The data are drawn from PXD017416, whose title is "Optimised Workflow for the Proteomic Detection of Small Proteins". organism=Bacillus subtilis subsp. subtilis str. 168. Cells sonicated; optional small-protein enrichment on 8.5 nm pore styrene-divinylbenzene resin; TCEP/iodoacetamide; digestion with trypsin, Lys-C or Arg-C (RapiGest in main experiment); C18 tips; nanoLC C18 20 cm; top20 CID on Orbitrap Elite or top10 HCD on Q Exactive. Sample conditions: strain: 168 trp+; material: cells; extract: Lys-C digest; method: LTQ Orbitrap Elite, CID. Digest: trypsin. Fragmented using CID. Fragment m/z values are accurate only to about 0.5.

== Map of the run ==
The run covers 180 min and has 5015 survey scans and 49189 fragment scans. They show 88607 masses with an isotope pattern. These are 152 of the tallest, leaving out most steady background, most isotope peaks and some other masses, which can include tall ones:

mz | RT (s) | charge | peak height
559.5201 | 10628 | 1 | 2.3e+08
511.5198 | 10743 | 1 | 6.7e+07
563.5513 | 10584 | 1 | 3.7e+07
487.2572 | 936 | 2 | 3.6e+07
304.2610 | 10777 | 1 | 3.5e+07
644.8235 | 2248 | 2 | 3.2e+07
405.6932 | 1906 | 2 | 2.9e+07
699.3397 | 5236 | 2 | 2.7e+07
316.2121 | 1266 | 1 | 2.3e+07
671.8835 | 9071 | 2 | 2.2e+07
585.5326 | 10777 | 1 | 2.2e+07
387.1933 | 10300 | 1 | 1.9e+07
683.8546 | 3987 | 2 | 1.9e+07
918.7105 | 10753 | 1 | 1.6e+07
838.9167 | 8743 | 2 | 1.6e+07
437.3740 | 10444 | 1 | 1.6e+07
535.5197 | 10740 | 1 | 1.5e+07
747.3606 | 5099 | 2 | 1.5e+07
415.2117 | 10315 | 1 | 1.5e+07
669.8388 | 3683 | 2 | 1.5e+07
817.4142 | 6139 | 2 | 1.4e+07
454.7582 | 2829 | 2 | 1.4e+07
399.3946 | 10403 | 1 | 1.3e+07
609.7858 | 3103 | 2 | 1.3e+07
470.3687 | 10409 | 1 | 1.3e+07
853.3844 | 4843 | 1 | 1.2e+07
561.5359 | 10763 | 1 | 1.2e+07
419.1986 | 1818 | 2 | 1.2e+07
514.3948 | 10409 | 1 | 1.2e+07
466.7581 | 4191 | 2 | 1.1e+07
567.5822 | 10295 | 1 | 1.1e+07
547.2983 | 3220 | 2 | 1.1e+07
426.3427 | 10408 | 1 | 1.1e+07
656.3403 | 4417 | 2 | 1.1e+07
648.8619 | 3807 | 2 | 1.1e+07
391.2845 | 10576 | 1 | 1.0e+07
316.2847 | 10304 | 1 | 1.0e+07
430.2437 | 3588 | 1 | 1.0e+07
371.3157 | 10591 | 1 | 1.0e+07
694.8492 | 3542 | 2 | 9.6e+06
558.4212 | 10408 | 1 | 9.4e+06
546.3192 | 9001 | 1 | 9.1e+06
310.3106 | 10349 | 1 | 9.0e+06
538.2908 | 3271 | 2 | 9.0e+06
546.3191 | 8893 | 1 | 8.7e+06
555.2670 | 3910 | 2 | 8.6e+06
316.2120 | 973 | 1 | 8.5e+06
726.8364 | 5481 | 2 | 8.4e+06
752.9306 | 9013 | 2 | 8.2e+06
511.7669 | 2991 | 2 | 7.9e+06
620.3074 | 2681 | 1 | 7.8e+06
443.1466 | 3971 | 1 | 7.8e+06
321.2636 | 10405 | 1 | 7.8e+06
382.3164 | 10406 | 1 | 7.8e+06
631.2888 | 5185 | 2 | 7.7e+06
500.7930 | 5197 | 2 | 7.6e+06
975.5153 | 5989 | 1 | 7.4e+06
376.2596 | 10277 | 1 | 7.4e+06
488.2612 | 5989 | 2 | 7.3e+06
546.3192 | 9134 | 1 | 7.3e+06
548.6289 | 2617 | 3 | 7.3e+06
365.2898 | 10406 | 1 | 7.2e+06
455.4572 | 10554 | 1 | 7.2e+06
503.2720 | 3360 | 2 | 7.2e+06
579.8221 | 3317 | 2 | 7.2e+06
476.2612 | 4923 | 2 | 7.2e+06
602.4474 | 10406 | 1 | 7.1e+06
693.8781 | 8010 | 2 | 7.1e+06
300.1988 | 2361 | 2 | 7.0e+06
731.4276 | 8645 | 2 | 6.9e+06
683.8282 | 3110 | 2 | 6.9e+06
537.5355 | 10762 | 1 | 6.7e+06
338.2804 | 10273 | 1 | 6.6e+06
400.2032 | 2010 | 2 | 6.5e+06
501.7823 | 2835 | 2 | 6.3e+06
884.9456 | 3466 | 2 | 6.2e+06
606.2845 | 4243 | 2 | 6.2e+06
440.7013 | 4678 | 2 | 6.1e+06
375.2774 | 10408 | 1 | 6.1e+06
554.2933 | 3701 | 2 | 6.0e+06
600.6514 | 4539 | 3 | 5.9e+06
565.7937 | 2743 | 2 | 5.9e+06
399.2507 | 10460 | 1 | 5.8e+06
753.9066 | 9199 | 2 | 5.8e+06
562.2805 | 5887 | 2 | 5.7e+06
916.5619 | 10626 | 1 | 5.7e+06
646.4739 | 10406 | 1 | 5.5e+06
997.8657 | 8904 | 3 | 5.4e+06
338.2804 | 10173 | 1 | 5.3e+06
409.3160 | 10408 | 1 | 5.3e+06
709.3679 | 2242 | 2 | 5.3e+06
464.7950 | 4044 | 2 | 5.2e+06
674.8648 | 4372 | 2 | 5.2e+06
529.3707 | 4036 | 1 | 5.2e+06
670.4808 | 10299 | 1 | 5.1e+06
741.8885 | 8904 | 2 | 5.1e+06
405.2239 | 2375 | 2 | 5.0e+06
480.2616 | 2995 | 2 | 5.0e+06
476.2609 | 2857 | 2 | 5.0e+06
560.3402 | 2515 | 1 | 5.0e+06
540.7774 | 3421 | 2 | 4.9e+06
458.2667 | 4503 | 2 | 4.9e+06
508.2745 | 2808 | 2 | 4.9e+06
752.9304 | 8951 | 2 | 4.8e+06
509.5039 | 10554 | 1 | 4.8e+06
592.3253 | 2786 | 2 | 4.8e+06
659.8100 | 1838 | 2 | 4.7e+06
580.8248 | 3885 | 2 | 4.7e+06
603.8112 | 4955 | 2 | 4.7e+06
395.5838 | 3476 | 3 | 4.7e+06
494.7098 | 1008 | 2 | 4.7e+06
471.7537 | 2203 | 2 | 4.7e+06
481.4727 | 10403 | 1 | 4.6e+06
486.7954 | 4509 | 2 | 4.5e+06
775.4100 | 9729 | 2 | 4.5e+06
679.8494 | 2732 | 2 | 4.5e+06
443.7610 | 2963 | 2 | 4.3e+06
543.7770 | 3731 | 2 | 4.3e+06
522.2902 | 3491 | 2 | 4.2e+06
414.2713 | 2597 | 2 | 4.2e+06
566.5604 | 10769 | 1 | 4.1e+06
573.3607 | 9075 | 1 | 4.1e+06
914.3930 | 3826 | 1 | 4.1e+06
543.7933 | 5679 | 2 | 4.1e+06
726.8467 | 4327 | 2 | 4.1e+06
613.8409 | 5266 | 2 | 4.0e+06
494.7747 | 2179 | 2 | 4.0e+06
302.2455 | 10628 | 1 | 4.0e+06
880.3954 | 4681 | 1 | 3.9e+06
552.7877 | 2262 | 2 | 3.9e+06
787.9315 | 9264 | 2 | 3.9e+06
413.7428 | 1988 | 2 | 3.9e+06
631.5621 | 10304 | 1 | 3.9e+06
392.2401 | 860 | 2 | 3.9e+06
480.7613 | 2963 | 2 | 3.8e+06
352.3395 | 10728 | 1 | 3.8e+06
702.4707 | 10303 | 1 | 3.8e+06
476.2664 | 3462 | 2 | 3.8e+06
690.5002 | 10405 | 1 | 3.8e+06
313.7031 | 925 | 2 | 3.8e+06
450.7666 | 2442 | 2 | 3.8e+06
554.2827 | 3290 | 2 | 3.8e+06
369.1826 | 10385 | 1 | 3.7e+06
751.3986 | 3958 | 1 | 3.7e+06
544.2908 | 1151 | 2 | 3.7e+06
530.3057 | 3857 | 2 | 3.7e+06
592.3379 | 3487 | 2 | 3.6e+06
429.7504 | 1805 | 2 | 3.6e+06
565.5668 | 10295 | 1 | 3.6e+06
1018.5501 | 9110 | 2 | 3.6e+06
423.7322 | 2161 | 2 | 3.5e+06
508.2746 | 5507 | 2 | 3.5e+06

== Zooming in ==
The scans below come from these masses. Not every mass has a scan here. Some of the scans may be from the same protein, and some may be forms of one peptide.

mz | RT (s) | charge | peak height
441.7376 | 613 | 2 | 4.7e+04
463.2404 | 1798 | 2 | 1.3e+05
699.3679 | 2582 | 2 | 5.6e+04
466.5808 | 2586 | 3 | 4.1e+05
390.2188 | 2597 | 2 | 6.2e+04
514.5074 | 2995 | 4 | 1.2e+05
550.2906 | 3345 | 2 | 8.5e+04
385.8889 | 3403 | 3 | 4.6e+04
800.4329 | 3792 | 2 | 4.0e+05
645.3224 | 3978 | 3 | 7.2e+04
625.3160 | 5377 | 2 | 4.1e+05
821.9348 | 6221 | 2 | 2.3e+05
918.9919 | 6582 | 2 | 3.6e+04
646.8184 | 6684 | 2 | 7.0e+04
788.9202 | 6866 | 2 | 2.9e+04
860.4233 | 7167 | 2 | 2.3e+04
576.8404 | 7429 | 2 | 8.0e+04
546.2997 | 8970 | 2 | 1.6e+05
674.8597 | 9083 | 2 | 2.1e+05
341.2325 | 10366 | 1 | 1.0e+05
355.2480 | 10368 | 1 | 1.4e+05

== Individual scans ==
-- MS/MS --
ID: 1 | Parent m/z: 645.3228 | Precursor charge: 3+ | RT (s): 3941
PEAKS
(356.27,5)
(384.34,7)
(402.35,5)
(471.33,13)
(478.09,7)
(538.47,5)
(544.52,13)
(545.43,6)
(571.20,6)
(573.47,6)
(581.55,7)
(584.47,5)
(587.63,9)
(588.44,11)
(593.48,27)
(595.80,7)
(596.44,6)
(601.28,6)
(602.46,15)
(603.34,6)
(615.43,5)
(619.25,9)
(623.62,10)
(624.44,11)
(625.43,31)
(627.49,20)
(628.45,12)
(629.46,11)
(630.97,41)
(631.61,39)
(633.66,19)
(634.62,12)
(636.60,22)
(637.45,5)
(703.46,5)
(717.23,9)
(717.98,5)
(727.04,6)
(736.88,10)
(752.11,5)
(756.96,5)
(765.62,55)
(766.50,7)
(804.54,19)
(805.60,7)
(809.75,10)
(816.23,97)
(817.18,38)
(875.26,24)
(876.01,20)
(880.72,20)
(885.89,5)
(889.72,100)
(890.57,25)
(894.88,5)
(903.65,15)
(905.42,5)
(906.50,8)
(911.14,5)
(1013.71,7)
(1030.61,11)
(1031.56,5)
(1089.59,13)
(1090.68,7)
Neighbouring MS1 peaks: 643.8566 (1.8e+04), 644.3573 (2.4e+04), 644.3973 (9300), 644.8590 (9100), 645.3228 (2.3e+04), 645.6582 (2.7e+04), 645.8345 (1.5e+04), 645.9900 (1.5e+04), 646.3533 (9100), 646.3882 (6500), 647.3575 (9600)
Call: (+43.01)-IFTGYRAQHNDSVGPTK
Estimated confidence: 85%
Competing matches: -
Protein: Cryptic catabolic NAD-specific glutamate dehydrogenase GudB (gudB, P50735)
Explained peaks: 402.35 y4 | 588.44 y6 | 703.46 y7 | 478.09 y9²⁺ | 736.88 y13²⁺ | 765.62 y14²⁺ | 816.23 y15²⁺ | 544.52 y15³⁺ | 889.72 y16²⁺ | 593.48 y16³⁺ | 625.43 b5 | 717.23 b12²⁺ | 384.34 y4-H2O | 880.72 y16-H2O²⁺

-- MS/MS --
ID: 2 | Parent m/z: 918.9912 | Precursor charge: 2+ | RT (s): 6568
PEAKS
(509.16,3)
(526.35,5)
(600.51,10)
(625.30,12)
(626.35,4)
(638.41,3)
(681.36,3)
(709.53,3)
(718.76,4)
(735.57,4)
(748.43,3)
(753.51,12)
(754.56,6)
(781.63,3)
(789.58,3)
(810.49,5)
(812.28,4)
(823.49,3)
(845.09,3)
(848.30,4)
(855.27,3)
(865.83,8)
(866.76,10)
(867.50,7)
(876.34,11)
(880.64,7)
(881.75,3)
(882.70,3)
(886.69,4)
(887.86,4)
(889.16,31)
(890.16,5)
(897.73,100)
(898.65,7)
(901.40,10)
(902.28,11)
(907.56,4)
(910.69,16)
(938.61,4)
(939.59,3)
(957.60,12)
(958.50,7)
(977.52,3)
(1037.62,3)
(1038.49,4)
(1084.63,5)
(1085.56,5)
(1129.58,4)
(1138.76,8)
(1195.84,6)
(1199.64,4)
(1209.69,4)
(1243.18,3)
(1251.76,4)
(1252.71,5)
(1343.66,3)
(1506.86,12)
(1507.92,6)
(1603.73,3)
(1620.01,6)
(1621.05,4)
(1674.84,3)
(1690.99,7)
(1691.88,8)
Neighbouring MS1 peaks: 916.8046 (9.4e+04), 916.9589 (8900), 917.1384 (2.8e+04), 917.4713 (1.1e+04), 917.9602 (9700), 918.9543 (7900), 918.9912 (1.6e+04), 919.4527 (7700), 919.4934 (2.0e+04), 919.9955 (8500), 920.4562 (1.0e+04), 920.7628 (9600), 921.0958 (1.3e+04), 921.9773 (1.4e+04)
Call: no peptide assigned

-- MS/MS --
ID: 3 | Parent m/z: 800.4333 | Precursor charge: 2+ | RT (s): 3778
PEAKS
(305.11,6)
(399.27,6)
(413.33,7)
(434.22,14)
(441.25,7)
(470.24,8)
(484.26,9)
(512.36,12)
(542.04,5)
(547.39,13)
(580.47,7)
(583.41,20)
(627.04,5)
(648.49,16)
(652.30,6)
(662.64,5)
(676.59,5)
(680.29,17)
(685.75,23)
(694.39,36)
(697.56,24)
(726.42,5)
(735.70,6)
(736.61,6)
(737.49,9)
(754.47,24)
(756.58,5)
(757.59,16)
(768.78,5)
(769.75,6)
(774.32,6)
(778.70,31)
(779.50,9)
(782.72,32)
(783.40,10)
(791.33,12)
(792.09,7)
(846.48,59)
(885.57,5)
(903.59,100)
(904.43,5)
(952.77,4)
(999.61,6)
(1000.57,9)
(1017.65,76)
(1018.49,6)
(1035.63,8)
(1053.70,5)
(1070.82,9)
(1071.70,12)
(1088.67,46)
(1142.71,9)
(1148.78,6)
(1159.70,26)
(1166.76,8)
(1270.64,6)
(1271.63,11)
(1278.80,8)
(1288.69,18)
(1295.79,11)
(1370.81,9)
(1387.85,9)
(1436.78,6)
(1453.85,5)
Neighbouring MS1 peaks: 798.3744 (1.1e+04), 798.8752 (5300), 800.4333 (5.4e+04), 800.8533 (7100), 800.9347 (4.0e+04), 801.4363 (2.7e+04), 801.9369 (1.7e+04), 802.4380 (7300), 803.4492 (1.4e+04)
Call: IVVEAANGPTTLEGTK
Estimated confidence: 99%
Competing matches: -
Protein: Cryptic catabolic NAD-specific glutamate dehydrogenase GudB (gudB, P50735)
Explained peaks: 434.22 y4 | 547.39 y5 | 648.49 y6 | 846.48 y8 | 903.59 y9 | 1017.65 y10 | 1088.67 y11 | 1159.70 y12 | 580.47 y12²⁺ | 1288.69 y13 | 1387.85 y14 | 694.39 y14²⁺ | 441.25 b4 | 512.36 b5 | 583.41 b6 | 697.56 b7 | 754.47 b8 | 952.77 b10 | 1053.70 b11 | 1166.76 b12 | 1295.79 b13 | 1453.85 b15 | 885.57 y9-H2O | 999.61 y10-H2O | 1000.57 y10-NH3 | 1071.70 y11-NH3 | 1142.71 y12-NH3 | 1270.64 y13-H2O | 1271.63 y13-NH3 | 1370.81 y14-NH3 | 736.61 b8-H2O | 737.49 b8-NH3 | 1035.63 b11-H2O | 1148.78 b12-H2O | 1278.80 b13-NH3 | 1436.78 b15-NH3 | 413.33 a4 | 726.42 a8 | 791.33 p-H2O²⁺ | 904.43 y9+i | 1018.49 y10+i

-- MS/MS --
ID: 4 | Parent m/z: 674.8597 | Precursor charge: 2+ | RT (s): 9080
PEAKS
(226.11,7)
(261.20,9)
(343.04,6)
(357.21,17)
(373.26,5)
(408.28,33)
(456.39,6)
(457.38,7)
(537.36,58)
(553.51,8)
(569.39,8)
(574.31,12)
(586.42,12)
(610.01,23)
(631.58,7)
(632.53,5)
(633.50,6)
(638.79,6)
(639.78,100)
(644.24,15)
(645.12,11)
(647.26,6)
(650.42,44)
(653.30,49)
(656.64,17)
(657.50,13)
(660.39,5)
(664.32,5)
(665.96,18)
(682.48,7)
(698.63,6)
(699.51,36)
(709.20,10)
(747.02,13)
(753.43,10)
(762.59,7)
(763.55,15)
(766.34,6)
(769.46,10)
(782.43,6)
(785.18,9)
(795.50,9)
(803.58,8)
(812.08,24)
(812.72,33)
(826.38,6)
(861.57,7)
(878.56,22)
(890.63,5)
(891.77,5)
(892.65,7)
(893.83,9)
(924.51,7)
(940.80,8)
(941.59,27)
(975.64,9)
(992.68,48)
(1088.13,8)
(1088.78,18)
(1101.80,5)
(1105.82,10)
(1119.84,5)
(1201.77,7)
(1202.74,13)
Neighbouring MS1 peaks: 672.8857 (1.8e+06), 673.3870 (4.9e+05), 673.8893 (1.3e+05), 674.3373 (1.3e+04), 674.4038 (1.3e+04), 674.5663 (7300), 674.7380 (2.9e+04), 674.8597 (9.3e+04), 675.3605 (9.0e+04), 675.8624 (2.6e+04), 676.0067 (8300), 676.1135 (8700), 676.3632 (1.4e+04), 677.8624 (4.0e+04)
Call: (+43.01)-SLLNDILEFNK
Estimated confidence: 90%
Competing matches: -
Protein: Putative carbonic anhydrase YtiB (ytiB, O34872)
Explained peaks: 261.20 y2 | 408.28 y3 | 537.36 y4 | 650.42 y5 | 763.55 y6 | 878.56 y7 | 992.68 y8 | 1105.82 y9 | 553.51 y9²⁺ | 610.01 y10²⁺ | 357.21 b3 | 586.42 b5 | 699.51 b6 | 812.72 b7 | 941.59 b8 | 1202.74 b10 | 633.50 y5-NH3 | 861.57 y7-NH3 | 975.64 y8-NH3 | 1201.77 y10-NH3 | 226.11 b2-H2O | 569.39 b5-NH3 | 682.48 b6-NH3 | 795.50 b7-NH3 | 924.51 b8-NH3 | 665.96 p-H2O²⁺

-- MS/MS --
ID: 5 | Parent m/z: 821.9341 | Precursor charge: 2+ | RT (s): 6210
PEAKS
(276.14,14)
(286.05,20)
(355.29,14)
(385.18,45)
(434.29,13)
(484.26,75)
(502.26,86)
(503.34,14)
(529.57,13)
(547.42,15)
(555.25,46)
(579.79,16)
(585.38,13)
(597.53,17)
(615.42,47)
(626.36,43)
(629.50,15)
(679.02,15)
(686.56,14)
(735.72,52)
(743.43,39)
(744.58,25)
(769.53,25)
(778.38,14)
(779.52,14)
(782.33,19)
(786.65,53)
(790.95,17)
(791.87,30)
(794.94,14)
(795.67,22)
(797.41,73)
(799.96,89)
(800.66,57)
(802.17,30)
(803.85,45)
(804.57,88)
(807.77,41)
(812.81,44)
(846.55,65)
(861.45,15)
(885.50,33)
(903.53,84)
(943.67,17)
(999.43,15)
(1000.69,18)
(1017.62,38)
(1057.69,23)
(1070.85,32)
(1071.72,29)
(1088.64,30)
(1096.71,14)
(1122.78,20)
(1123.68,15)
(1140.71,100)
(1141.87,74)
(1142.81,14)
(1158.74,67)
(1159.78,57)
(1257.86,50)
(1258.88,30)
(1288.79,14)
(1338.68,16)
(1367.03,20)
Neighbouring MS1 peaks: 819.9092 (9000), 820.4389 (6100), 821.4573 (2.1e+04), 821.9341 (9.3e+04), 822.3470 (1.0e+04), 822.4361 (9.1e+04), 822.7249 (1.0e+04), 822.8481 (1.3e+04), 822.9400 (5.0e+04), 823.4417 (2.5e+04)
Relative to scan 3, the neutral mass is about 43.00 Da heavier. Shared peaks include scan 3's y4, y5, y8, y9, y10, y11 and y13. Shifted by that mass: that scan's b4 to 484.26, b5 to 555.25, b6 to 626.36, b8 to 797.41, b11 to 1096.71.
Call: (+43.01)-IVVEAANGPTTLEGTK
Estimated confidence: 90%
Competing matches: -
Protein: Cryptic catabolic NAD-specific glutamate dehydrogenase GudB (gudB, P50735)
Explained peaks: 434.29 y4 | 547.42 y5 | 846.55 y8 | 903.53 y9 | 1017.62 y10 | 1088.64 y11 | 1288.79 y13 | 355.29 b3 | 484.26 b4 | 555.25 b5 | 626.36 b6 | 797.41 b8 | 1096.71 b11 | 1338.68 b13 | 779.52 b8-H2O | 812.81 p-H2O²⁺

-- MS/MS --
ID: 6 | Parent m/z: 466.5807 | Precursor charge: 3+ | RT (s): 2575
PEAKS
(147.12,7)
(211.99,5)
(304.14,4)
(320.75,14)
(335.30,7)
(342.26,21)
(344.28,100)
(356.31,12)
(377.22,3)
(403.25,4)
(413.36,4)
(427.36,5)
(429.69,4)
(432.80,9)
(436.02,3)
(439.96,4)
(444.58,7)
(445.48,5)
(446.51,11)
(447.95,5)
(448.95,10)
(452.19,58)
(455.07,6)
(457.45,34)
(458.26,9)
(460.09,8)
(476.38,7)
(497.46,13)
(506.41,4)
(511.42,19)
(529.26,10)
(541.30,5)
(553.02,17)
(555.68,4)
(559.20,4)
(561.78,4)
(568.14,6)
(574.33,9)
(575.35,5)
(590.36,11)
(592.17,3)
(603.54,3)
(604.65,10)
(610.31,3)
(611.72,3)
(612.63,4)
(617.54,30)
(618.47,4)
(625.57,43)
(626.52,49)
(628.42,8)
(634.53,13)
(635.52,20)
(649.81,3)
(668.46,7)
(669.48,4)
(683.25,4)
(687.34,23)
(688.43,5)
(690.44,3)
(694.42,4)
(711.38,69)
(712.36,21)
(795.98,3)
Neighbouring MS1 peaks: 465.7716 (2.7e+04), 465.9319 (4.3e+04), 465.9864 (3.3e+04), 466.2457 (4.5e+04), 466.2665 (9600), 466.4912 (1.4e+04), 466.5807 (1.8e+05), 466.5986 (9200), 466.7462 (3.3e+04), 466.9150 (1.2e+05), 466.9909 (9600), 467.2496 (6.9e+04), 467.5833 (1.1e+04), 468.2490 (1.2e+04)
Call: (+43.01)-GGIRFHPNVTEK
Estimated confidence: 85%
Competing matches: -
Protein: Cryptic catabolic NAD-specific glutamate dehydrogenase GudB (gudB, P50735)
Explained peaks: 147.12 y1 | 377.22 y3 | 476.38 y4 | 590.36 y5 | 687.34 y6 | 344.28 y6²⁺ | 574.33 b5 | 711.38 b6 | 356.31 b6²⁺ | 511.42 b9²⁺ | 561.78 b10²⁺ | 626.52 b11²⁺ | 553.02 b10-H2O²⁺ | 617.54 b11-H2O²⁺ | 688.43 y6+i | 712.36 b6+i

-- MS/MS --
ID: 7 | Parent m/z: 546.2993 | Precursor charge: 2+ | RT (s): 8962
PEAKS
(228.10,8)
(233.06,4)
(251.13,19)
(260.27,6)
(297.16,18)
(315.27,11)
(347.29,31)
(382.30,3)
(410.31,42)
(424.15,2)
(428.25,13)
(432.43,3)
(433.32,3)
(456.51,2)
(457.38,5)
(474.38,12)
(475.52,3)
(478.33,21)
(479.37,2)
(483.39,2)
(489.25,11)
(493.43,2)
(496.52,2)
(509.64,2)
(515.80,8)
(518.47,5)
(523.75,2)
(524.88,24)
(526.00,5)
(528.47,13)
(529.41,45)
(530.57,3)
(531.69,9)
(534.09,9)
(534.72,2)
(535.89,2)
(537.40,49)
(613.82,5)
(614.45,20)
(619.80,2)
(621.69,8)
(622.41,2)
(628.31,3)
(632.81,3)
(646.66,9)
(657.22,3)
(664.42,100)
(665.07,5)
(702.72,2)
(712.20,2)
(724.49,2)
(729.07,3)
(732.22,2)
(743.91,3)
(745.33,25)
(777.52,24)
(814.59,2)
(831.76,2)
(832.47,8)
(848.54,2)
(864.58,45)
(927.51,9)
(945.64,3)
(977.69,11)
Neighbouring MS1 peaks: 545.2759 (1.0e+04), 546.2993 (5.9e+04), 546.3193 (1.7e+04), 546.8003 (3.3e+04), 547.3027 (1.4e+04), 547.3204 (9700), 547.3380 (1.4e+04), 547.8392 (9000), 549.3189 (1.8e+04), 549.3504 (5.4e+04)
Call: (+43.01)-ALSIWMSLK
Estimated confidence: 90%
Competing matches: -
Protein: Cryptic catabolic NAD-specific glutamate dehydrogenase GudB (gudB, P50735)
Explained peaks: 260.27 y2 | 347.29 y3 | 478.33 y4 | 664.42 y5 | 777.52 y6 | 864.58 y7 | 977.69 y8 | 489.25 y8²⁺ | 228.10 b2 | 315.27 b3 | 428.25 b4 | 614.45 b5 | 745.33 b6 | 832.47 b7 | 945.64 b8 | 297.16 b3-H2O | 410.31 b4-H2O | 814.59 b7-H2O | 927.51 b8-H2O | 537.40 p-H2O²⁺ | 479.37 y4+i

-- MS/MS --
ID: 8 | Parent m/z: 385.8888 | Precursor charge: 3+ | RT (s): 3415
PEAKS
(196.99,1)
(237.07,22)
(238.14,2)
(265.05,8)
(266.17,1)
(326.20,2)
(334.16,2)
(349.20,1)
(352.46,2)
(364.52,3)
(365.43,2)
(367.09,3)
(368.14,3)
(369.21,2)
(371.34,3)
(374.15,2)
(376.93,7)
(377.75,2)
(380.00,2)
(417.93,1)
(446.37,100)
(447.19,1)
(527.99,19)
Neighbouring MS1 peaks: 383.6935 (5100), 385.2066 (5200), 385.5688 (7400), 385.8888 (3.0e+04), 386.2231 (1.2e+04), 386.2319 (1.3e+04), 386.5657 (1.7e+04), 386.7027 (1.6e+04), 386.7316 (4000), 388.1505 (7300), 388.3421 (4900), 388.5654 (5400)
Call: TYGGRLTFLK
Estimated confidence: 70%
Competing matches: -
Protein: Manganese transport system ATP-binding protein MntB (mntB, O34338), if the peptide is right
Explained peaks: 446.37 y8²⁺ | 527.99 y9²⁺ | 265.05 b2 | 237.07 a2

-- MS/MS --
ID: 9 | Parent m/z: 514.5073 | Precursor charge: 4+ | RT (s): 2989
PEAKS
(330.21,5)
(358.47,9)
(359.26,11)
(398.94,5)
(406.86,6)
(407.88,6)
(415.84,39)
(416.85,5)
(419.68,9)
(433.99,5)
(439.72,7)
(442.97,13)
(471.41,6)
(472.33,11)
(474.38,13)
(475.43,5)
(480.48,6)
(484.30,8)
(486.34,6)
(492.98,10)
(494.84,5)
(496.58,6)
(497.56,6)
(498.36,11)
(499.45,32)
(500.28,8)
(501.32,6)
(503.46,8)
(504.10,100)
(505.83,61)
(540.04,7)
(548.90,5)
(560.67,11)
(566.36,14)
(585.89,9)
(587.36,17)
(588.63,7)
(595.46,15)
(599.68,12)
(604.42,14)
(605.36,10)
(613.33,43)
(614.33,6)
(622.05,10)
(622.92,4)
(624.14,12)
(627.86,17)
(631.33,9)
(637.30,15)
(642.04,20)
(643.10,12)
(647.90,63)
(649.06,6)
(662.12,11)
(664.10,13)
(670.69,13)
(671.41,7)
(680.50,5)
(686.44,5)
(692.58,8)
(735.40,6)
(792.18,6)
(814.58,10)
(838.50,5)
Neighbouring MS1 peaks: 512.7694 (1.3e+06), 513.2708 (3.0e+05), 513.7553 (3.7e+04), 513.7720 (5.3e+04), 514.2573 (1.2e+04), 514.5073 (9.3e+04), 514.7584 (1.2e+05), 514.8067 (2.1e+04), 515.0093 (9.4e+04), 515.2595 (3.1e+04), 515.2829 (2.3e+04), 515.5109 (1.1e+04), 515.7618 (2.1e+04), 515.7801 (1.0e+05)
Call: (+43.01)-AADRNTGHTEEDKLDVLK
Estimated confidence: 50%
Competing matches: -
Protein: Cryptic catabolic NAD-specific glutamate dehydrogenase GudB (gudB, P50735), if the peptide is right
Explained peaks: 359.26 y3 | 474.38 y4 | 587.36 y5 | 358.47 y6²⁺ | 415.84 y7²⁺ | 595.46 y10²⁺ | 664.10 y11²⁺ | 692.58 y12²⁺ | 585.89 y15³⁺ | 624.14 y16³⁺ | 647.90 y17³⁺ | 548.90 b10²⁺ | 613.33 b11²⁺ | 670.69 b12²⁺ | 604.42 b11-H2O²⁺ | 475.43 y4+i

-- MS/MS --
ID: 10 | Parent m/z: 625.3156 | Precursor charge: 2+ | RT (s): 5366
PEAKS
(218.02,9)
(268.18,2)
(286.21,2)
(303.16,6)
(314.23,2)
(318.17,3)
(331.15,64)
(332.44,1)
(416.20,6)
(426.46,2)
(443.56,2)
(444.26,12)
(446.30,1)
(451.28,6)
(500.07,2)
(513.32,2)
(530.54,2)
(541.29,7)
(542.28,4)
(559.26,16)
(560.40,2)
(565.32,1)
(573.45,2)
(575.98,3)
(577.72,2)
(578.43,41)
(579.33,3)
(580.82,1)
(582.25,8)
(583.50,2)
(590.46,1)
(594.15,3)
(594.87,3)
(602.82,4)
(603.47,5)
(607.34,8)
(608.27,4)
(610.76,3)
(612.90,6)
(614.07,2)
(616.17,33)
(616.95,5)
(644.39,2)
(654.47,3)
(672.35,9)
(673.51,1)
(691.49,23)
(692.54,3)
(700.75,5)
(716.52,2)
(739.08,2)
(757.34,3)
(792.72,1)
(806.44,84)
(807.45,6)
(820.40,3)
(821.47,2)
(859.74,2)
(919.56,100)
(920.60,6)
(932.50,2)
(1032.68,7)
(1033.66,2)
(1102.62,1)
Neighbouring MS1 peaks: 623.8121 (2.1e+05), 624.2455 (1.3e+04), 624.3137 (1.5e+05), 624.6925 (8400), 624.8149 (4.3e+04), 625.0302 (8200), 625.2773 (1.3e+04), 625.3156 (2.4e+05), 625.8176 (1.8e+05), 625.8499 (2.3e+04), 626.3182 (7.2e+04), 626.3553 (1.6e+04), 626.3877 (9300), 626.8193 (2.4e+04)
Call: C(+57.02)GIIDLPYGGGK
Estimated confidence: 99%
Competing matches: -
Protein: Cryptic catabolic NAD-specific glutamate dehydrogenase GudB (gudB, P50735)
Explained peaks: 318.17 y4 | 578.43 y6 | 691.49 y7 | 806.44 y8 | 919.56 y9 | 1032.68 y10 | 218.02 b2 | 331.15 b3 | 444.26 b4 | 559.26 b5 | 672.35 b6 | 932.50 b8 | 541.29 b5-H2O | 654.47 b6-H2O | 303.16 a3 | 416.20 a4 | 644.39 a6 | 616.17 p-H2O²⁺ | 579.33 y6+i | 673.51 b6+i | 692.54 y7+i | 807.45 y8+i | 920.60 y9+i | 1033.66 y10+i

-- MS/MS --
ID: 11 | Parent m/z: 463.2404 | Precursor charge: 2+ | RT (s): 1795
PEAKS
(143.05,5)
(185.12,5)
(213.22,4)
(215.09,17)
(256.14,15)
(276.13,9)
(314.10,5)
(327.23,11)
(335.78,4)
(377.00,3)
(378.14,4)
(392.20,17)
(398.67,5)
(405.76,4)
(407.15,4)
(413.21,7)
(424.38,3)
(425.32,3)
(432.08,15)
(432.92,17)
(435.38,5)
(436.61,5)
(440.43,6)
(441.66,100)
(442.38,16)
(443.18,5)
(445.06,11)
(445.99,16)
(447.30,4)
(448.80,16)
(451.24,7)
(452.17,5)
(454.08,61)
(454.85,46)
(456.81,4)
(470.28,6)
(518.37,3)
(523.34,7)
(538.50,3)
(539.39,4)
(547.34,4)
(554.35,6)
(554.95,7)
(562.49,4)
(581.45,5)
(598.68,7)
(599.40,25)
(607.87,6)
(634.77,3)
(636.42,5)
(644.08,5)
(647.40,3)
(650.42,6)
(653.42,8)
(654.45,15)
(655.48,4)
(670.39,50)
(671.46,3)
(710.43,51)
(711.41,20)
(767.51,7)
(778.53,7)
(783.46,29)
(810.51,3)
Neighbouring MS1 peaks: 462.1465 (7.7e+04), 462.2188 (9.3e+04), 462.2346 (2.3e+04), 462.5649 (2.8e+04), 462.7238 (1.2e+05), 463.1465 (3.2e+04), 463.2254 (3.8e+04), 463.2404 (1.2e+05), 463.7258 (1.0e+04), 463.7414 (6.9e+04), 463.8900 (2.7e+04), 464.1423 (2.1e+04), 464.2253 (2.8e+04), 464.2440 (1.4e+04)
Call: (+43.01)-VLAEGHKE
Estimated confidence: 80%
Competing matches: -
Protein: Manganese transport system ATP-binding protein MntB (mntB, O34338), if the peptide is right
Explained peaks: 276.13 y2 | 413.21 y3 | 470.28 y4 | 599.40 y5 | 670.39 y6 | 783.46 y7 | 392.20 y7²⁺ | 143.05 b1 | 256.14 b2 | 327.23 b3 | 650.42 b6 | 778.53 b7 | 653.42 y6-NH3 | 454.08 p-H2O²⁺ | 671.46 y6+i

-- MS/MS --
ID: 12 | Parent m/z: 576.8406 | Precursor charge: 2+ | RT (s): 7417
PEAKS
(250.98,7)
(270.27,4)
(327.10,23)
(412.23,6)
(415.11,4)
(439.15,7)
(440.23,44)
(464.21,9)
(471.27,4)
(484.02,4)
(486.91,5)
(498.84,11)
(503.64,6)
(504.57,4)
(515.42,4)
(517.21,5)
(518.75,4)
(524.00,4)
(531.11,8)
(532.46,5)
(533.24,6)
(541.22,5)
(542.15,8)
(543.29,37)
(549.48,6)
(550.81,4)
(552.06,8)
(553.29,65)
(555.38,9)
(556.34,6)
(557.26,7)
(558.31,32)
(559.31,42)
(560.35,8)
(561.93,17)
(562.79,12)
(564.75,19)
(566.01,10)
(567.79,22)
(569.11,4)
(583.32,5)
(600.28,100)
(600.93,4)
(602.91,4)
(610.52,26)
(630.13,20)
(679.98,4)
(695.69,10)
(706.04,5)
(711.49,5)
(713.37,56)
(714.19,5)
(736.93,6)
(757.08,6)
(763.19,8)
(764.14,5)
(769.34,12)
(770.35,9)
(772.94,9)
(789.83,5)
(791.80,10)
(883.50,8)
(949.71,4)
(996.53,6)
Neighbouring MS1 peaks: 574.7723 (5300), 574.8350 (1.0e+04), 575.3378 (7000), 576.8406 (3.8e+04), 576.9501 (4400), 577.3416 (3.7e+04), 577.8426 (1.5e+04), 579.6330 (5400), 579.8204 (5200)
Call: (+43.01)-LIGIIGPNGAGK
Estimated confidence: 90%
Competing matches: -
Protein: Manganese transport system ATP-binding protein MntB (mntB, O34338)
Explained peaks: 543.29 y6 | 600.28 y7 | 713.37 y8 | 883.50 y10 | 996.53 y11 | 498.84 y11²⁺ | 270.27 b2 | 327.10 b3 | 440.23 b4 | 553.29 b5 | 583.32 y7-NH3 | 412.23 a4 | 567.79 p-H2O²⁺ | 714.19 y8+i

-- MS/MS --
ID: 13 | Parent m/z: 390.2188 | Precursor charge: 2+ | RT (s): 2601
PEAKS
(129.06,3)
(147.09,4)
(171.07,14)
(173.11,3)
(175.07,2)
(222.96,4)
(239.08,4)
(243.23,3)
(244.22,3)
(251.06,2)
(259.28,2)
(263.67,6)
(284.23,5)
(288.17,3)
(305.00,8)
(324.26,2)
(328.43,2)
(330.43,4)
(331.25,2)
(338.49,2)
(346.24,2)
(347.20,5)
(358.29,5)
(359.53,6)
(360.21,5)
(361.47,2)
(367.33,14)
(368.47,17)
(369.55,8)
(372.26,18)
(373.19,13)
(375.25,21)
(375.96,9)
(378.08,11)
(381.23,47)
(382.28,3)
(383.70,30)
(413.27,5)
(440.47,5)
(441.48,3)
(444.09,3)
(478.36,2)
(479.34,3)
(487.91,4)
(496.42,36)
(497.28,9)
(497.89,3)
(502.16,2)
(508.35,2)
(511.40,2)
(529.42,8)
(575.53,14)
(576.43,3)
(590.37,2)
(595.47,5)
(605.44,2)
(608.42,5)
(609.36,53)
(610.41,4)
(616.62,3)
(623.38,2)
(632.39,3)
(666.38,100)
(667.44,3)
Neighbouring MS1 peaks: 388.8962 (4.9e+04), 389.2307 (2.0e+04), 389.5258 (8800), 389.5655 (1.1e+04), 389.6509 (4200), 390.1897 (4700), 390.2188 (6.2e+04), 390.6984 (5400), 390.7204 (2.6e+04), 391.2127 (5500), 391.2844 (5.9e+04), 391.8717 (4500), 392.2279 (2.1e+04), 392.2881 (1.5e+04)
Call: IGLEYGK
Estimated confidence: 99%
Competing matches: -
Protein: Uncharacterized protein YgxA (ygxA, Q04385)
Explained peaks: 147.09 y1 | 367.33 y3 | 496.42 y4 | 609.36 y5 | 666.38 y6 | 171.07 b2 | 284.23 b3 | 413.27 b4 | 381.23 p-H2O²⁺ | 497.28 y4+i | 610.41 y5+i | 667.44 y6+i

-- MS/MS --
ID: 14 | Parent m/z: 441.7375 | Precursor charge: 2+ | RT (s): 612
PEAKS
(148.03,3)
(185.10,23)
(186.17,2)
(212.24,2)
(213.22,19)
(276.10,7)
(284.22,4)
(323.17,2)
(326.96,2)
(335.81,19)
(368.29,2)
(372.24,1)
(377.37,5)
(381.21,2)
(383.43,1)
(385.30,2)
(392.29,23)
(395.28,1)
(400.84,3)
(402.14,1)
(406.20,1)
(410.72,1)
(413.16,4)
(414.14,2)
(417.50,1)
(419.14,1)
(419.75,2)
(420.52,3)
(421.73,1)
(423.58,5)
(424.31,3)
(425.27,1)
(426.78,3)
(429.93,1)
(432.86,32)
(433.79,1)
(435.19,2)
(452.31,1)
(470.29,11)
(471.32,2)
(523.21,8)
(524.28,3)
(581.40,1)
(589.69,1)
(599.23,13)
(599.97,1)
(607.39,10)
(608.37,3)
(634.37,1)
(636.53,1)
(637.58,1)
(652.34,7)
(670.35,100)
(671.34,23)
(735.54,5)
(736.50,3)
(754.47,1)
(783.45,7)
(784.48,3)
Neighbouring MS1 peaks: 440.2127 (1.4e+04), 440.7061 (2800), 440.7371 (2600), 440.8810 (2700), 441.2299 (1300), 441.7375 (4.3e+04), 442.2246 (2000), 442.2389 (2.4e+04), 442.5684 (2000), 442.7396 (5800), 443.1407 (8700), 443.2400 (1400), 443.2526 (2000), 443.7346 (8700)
Call: VLAEGHKE
Estimated confidence: 99%
Competing matches: -
Protein: Manganese transport system ATP-binding protein MntB (mntB, O34338)
Explained peaks: 148.03 y1 | 276.10 y2 | 599.23 y5 | 670.35 y6 | 335.81 y6²⁺ | 783.45 y7 | 392.29 y7²⁺ | 213.22 b2 | 284.22 b3 | 607.39 b6 | 735.54 b7 | 652.34 y6-H2O | 185.10 a2 | 470.29 y4 or b5 | 432.86 p-H2O²⁺ | 608.37 b6+i | 671.34 y6+i | 736.50 b7+i | 784.48 y7+i

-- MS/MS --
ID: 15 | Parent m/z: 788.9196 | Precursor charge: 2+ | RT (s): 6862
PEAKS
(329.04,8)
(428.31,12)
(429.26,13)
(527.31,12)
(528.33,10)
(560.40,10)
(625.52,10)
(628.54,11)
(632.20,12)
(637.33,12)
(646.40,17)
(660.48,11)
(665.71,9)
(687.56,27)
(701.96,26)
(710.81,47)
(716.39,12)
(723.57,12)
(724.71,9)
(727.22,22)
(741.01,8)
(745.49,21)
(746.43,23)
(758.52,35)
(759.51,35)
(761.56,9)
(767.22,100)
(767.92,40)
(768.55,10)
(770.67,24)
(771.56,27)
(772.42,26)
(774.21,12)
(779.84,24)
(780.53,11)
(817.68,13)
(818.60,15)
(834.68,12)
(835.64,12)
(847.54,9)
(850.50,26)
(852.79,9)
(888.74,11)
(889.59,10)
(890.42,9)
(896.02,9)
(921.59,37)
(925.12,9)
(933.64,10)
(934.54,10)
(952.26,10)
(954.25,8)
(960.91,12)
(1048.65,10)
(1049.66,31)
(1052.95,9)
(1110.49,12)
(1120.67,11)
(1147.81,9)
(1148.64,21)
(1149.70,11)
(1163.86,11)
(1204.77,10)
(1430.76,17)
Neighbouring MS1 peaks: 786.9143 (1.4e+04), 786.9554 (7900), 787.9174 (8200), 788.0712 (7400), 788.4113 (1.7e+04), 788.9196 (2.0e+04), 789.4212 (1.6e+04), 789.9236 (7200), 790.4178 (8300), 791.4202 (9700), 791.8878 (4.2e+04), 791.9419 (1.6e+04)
Call: (+43.01)-LEQNQAYSNLLLK
Estimated confidence: 90%
Competing matches: -
Protein: Probable ribosomal RNA small subunit methyltransferase B (rsmB, P94464)
Explained peaks: 687.56 y6 | 850.50 y7 | 921.59 y8 | 1049.66 y9 | 646.40 y11²⁺ | 710.81 y12²⁺ | 528.33 b4 | 1430.76 b12 | 779.84 p-H2O²⁺

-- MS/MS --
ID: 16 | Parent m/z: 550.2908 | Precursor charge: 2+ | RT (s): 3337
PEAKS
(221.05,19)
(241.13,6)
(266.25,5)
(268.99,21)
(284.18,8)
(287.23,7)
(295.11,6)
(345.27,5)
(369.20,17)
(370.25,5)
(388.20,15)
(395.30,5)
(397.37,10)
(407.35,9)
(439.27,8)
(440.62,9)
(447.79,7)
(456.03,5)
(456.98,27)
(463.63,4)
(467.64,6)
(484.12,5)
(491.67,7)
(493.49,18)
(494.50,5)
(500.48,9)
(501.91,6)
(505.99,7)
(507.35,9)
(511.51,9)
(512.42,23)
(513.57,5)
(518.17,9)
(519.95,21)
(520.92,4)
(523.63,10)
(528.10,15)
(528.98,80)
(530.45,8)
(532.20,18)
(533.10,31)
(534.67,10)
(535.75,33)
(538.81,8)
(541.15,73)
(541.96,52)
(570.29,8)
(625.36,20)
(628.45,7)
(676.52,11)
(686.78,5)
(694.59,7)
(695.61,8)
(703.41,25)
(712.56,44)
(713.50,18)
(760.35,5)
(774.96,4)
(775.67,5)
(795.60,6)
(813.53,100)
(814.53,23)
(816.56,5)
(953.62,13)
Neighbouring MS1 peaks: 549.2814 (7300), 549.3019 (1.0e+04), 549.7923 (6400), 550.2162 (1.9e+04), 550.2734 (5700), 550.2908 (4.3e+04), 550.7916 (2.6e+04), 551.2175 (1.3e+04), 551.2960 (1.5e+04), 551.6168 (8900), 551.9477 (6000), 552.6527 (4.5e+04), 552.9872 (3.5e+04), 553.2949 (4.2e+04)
Call: (+43.01)-GSVTSLDLHK
Estimated confidence: 85%
Competing matches: -
Protein: Probable ribosomal RNA small subunit methyltransferase B (rsmB, P94464)
Explained peaks: 284.18 y2 | 397.37 y3 | 512.42 y4 | 625.36 y5 | 712.56 y6 | 813.53 y7 | 407.35 y7²⁺ | 456.98 y8²⁺ | 500.48 y9²⁺ | 287.23 b3 | 388.20 b4 | 703.41 b7 | 816.56 b8 | 953.62 b9 | 266.25 y2-H2O | 694.59 y6-H2O | 795.60 y7-H2O | 570.29 b6-H2O | 541.15 p-H2O²⁺ | 513.57 y4+i | 713.50 y6+i | 814.53 y7+i

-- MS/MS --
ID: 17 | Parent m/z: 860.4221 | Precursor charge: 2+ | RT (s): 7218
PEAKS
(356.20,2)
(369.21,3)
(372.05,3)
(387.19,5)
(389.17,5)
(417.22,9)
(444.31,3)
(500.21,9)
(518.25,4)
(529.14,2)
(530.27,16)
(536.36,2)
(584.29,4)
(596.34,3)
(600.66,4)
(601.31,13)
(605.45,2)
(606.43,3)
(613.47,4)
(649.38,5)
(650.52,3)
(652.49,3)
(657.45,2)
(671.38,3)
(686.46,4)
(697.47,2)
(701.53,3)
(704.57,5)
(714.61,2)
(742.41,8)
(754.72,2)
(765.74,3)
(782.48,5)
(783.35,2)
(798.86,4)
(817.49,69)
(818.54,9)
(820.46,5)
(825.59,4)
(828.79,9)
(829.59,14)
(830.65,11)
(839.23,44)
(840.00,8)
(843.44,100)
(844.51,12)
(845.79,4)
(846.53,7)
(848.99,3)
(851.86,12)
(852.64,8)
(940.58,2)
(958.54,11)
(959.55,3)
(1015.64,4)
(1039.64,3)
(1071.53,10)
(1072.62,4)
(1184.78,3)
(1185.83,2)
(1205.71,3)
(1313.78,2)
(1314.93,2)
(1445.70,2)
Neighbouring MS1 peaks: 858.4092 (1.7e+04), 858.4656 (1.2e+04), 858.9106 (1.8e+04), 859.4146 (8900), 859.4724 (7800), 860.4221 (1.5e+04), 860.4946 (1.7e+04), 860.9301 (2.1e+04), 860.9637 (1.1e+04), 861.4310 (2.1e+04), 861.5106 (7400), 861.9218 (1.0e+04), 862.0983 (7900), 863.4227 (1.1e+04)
Call: (+43.01)-LYSELIESHESLEK
Estimated confidence: 40%
Competing matches: -
Protein: Uncharacterized protein YgxA (ygxA, Q04385), if the peptide is right
Explained peaks: 605.45 y5 | 742.41 y6 | 829.59 y7 | 958.54 y8 | 1071.53 y9 | 1184.78 y10 | 782.48 y13²⁺ | 649.38 b5 | 518.25 b4-H2O | 959.55 y8+i | 1072.62 y9+i | 1185.83 y10+i

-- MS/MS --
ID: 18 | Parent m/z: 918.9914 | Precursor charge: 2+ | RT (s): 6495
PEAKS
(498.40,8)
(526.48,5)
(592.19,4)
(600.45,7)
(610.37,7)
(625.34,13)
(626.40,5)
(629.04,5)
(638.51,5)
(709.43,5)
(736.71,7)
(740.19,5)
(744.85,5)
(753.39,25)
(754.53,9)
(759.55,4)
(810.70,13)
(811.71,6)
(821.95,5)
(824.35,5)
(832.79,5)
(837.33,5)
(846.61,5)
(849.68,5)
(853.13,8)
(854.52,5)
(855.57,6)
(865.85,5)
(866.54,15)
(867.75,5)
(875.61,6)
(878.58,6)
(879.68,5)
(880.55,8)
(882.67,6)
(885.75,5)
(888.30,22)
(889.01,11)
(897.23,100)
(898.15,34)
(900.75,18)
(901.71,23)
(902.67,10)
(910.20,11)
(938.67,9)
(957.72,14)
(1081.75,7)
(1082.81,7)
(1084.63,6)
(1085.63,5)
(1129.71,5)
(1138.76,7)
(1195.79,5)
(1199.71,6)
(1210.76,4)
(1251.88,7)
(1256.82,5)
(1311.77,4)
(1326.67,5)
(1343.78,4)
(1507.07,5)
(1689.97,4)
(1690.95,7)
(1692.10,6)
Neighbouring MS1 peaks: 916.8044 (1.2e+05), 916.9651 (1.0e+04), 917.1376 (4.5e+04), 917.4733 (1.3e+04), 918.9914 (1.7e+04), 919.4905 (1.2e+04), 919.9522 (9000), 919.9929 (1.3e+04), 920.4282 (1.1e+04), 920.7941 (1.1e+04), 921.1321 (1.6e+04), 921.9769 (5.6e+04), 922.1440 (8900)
Call: (+43.01)-GARVVVQGFGNAGSYLAK
Estimated confidence: 55%
Competing matches: -
Protein: Cryptic catabolic NAD-specific glutamate dehydrogenase GudB (gudB, P50735), if the peptide is right
Explained peaks: 638.51 y6 | 709.43 y7 | 880.55 y9 | 1084.63 y11 | 1311.77 y13 | 526.48 b5 | 625.34 b6 | 753.39 b7 | 957.72 b9 | 1199.71 b12 | 1256.82 b13 | 1343.78 b14 | 1690.95 b17 | 1195.79 y12-NH3 | 1326.67 b14-NH3 | 498.40 a5 | 810.70 b8 or b16²⁺ | 910.20 p-H2O²⁺ | 626.40 b6+i | 754.53 b7+i | 1085.63 y11+i | 1692.10 b17+i

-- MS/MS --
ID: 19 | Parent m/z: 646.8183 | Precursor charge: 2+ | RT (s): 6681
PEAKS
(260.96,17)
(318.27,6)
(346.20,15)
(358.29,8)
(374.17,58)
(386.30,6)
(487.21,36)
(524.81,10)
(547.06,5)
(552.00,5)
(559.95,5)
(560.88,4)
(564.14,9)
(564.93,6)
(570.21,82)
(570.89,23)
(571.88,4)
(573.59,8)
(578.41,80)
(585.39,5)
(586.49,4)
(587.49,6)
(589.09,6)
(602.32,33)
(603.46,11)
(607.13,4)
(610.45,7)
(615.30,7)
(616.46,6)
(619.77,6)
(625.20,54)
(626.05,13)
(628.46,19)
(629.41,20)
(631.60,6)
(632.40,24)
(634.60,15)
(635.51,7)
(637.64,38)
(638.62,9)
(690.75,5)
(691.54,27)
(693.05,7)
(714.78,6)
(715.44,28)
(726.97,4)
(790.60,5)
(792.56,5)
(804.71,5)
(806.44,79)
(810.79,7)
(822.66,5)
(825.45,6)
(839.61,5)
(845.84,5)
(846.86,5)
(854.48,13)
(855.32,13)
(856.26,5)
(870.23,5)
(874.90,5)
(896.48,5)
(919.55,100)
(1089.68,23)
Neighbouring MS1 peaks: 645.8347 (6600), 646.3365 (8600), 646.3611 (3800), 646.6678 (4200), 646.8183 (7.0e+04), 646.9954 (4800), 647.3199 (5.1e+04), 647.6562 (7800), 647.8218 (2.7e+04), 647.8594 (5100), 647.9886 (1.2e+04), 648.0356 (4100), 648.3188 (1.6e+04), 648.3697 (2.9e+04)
Compared with scan 10, this peptide measures about 43.01 Da heavier. Shared peaks include that scan's y4, y6, y7, y8 and y9. Moved by the same mass: that scan's b3 to 374.17, b4 to 487.21, b5 to 602.32, b6 to 715.44.
Call: (+43.01)-C(+57.02)GIIDLPYGGGK
Estimated confidence: 90%
Competing matches: -
Protein: Cryptic catabolic NAD-specific glutamate dehydrogenase GudB (gudB, P50735)
Explained peaks: 318.27 y4 | 578.41 y6 | 691.54 y7 | 806.44 y8 | 919.55 y9 | 1089.68 y11 | 374.17 b3 | 487.21 b4 | 602.32 b5 | 715.44 b6 | 346.20 a3 | 260.96 b2 or y3 | 637.64 p-H2O²⁺ | 603.46 b5+i

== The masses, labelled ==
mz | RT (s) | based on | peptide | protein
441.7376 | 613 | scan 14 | VLAEGHKE | mntB
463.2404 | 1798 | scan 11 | (+43.01)-VLAEGHKE (uncertain) | mntB, if the peptide is right
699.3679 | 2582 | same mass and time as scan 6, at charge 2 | (+43.01)-GGIRFHPNVTEK | gudB
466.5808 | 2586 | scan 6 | (+43.01)-GGIRFHPNVTEK | gudB
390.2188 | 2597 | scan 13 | IGLEYGK | ygxA
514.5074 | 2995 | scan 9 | (+43.01)-AADRNTGHTEEDKLDVLK (uncertain) | gudB, if the peptide is right
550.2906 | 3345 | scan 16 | (+43.01)-GSVTSLDLHK | rsmB
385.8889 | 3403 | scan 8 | TYGGRLTFLK (uncertain) | mntB, if the peptide is right
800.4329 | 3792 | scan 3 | IVVEAANGPTTLEGTK | gudB
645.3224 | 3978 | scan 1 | (+43.01)-IFTGYRAQHNDSVGPTK | gudB
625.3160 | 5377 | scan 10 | C(+57.02)GIIDLPYGGGK | gudB
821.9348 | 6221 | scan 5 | (+43.01)-IVVEAANGPTTLEGTK | gudB
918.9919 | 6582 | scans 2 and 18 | (+43.01)-GARVVVQGFGNAGSYLAK (uncertain) | gudB, if the peptide is right
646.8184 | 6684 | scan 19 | (+43.01)-C(+57.02)GIIDLPYGGGK | gudB
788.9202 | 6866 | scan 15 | (+43.01)-LEQNQAYSNLLLK | rsmB
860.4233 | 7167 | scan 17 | (+43.01)-LYSELIESHESLEK (only a guess) | ygxA, if the peptide is right
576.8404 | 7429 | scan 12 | (+43.01)-LIGIIGPNGAGK | mntB
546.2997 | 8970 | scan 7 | (+43.01)-ALSIWMSLK | gudB
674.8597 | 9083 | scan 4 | (+43.01)-SLLNDILEFNK | ytiB
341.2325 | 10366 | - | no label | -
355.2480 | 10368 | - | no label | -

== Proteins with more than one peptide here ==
- Scans 1, 3, 5, 6, 7, 10 and 19: 5 peptides of Cryptic catabolic NAD-specific glutamate dehydrogenase GudB (gudB, P50735). These scans cover residues 64-92, 99-119 and 323-338 of its 427 residues. Scans 9 and 18 may belong here too.
- Scans 12 and 14: 2 peptides of Manganese transport system ATP-binding protein MntB (mntB, O34338). These scans cover residues 31-42 and 243-250 of its 250 residues. Scans 8 and 11 may belong here too.
- Scans 15 and 16: 2 peptides of Probable ribosomal RNA small subunit methyltransferase B (rsmB, P94464). These scans cover residues 17-29 and 277-286 of its 447 residues.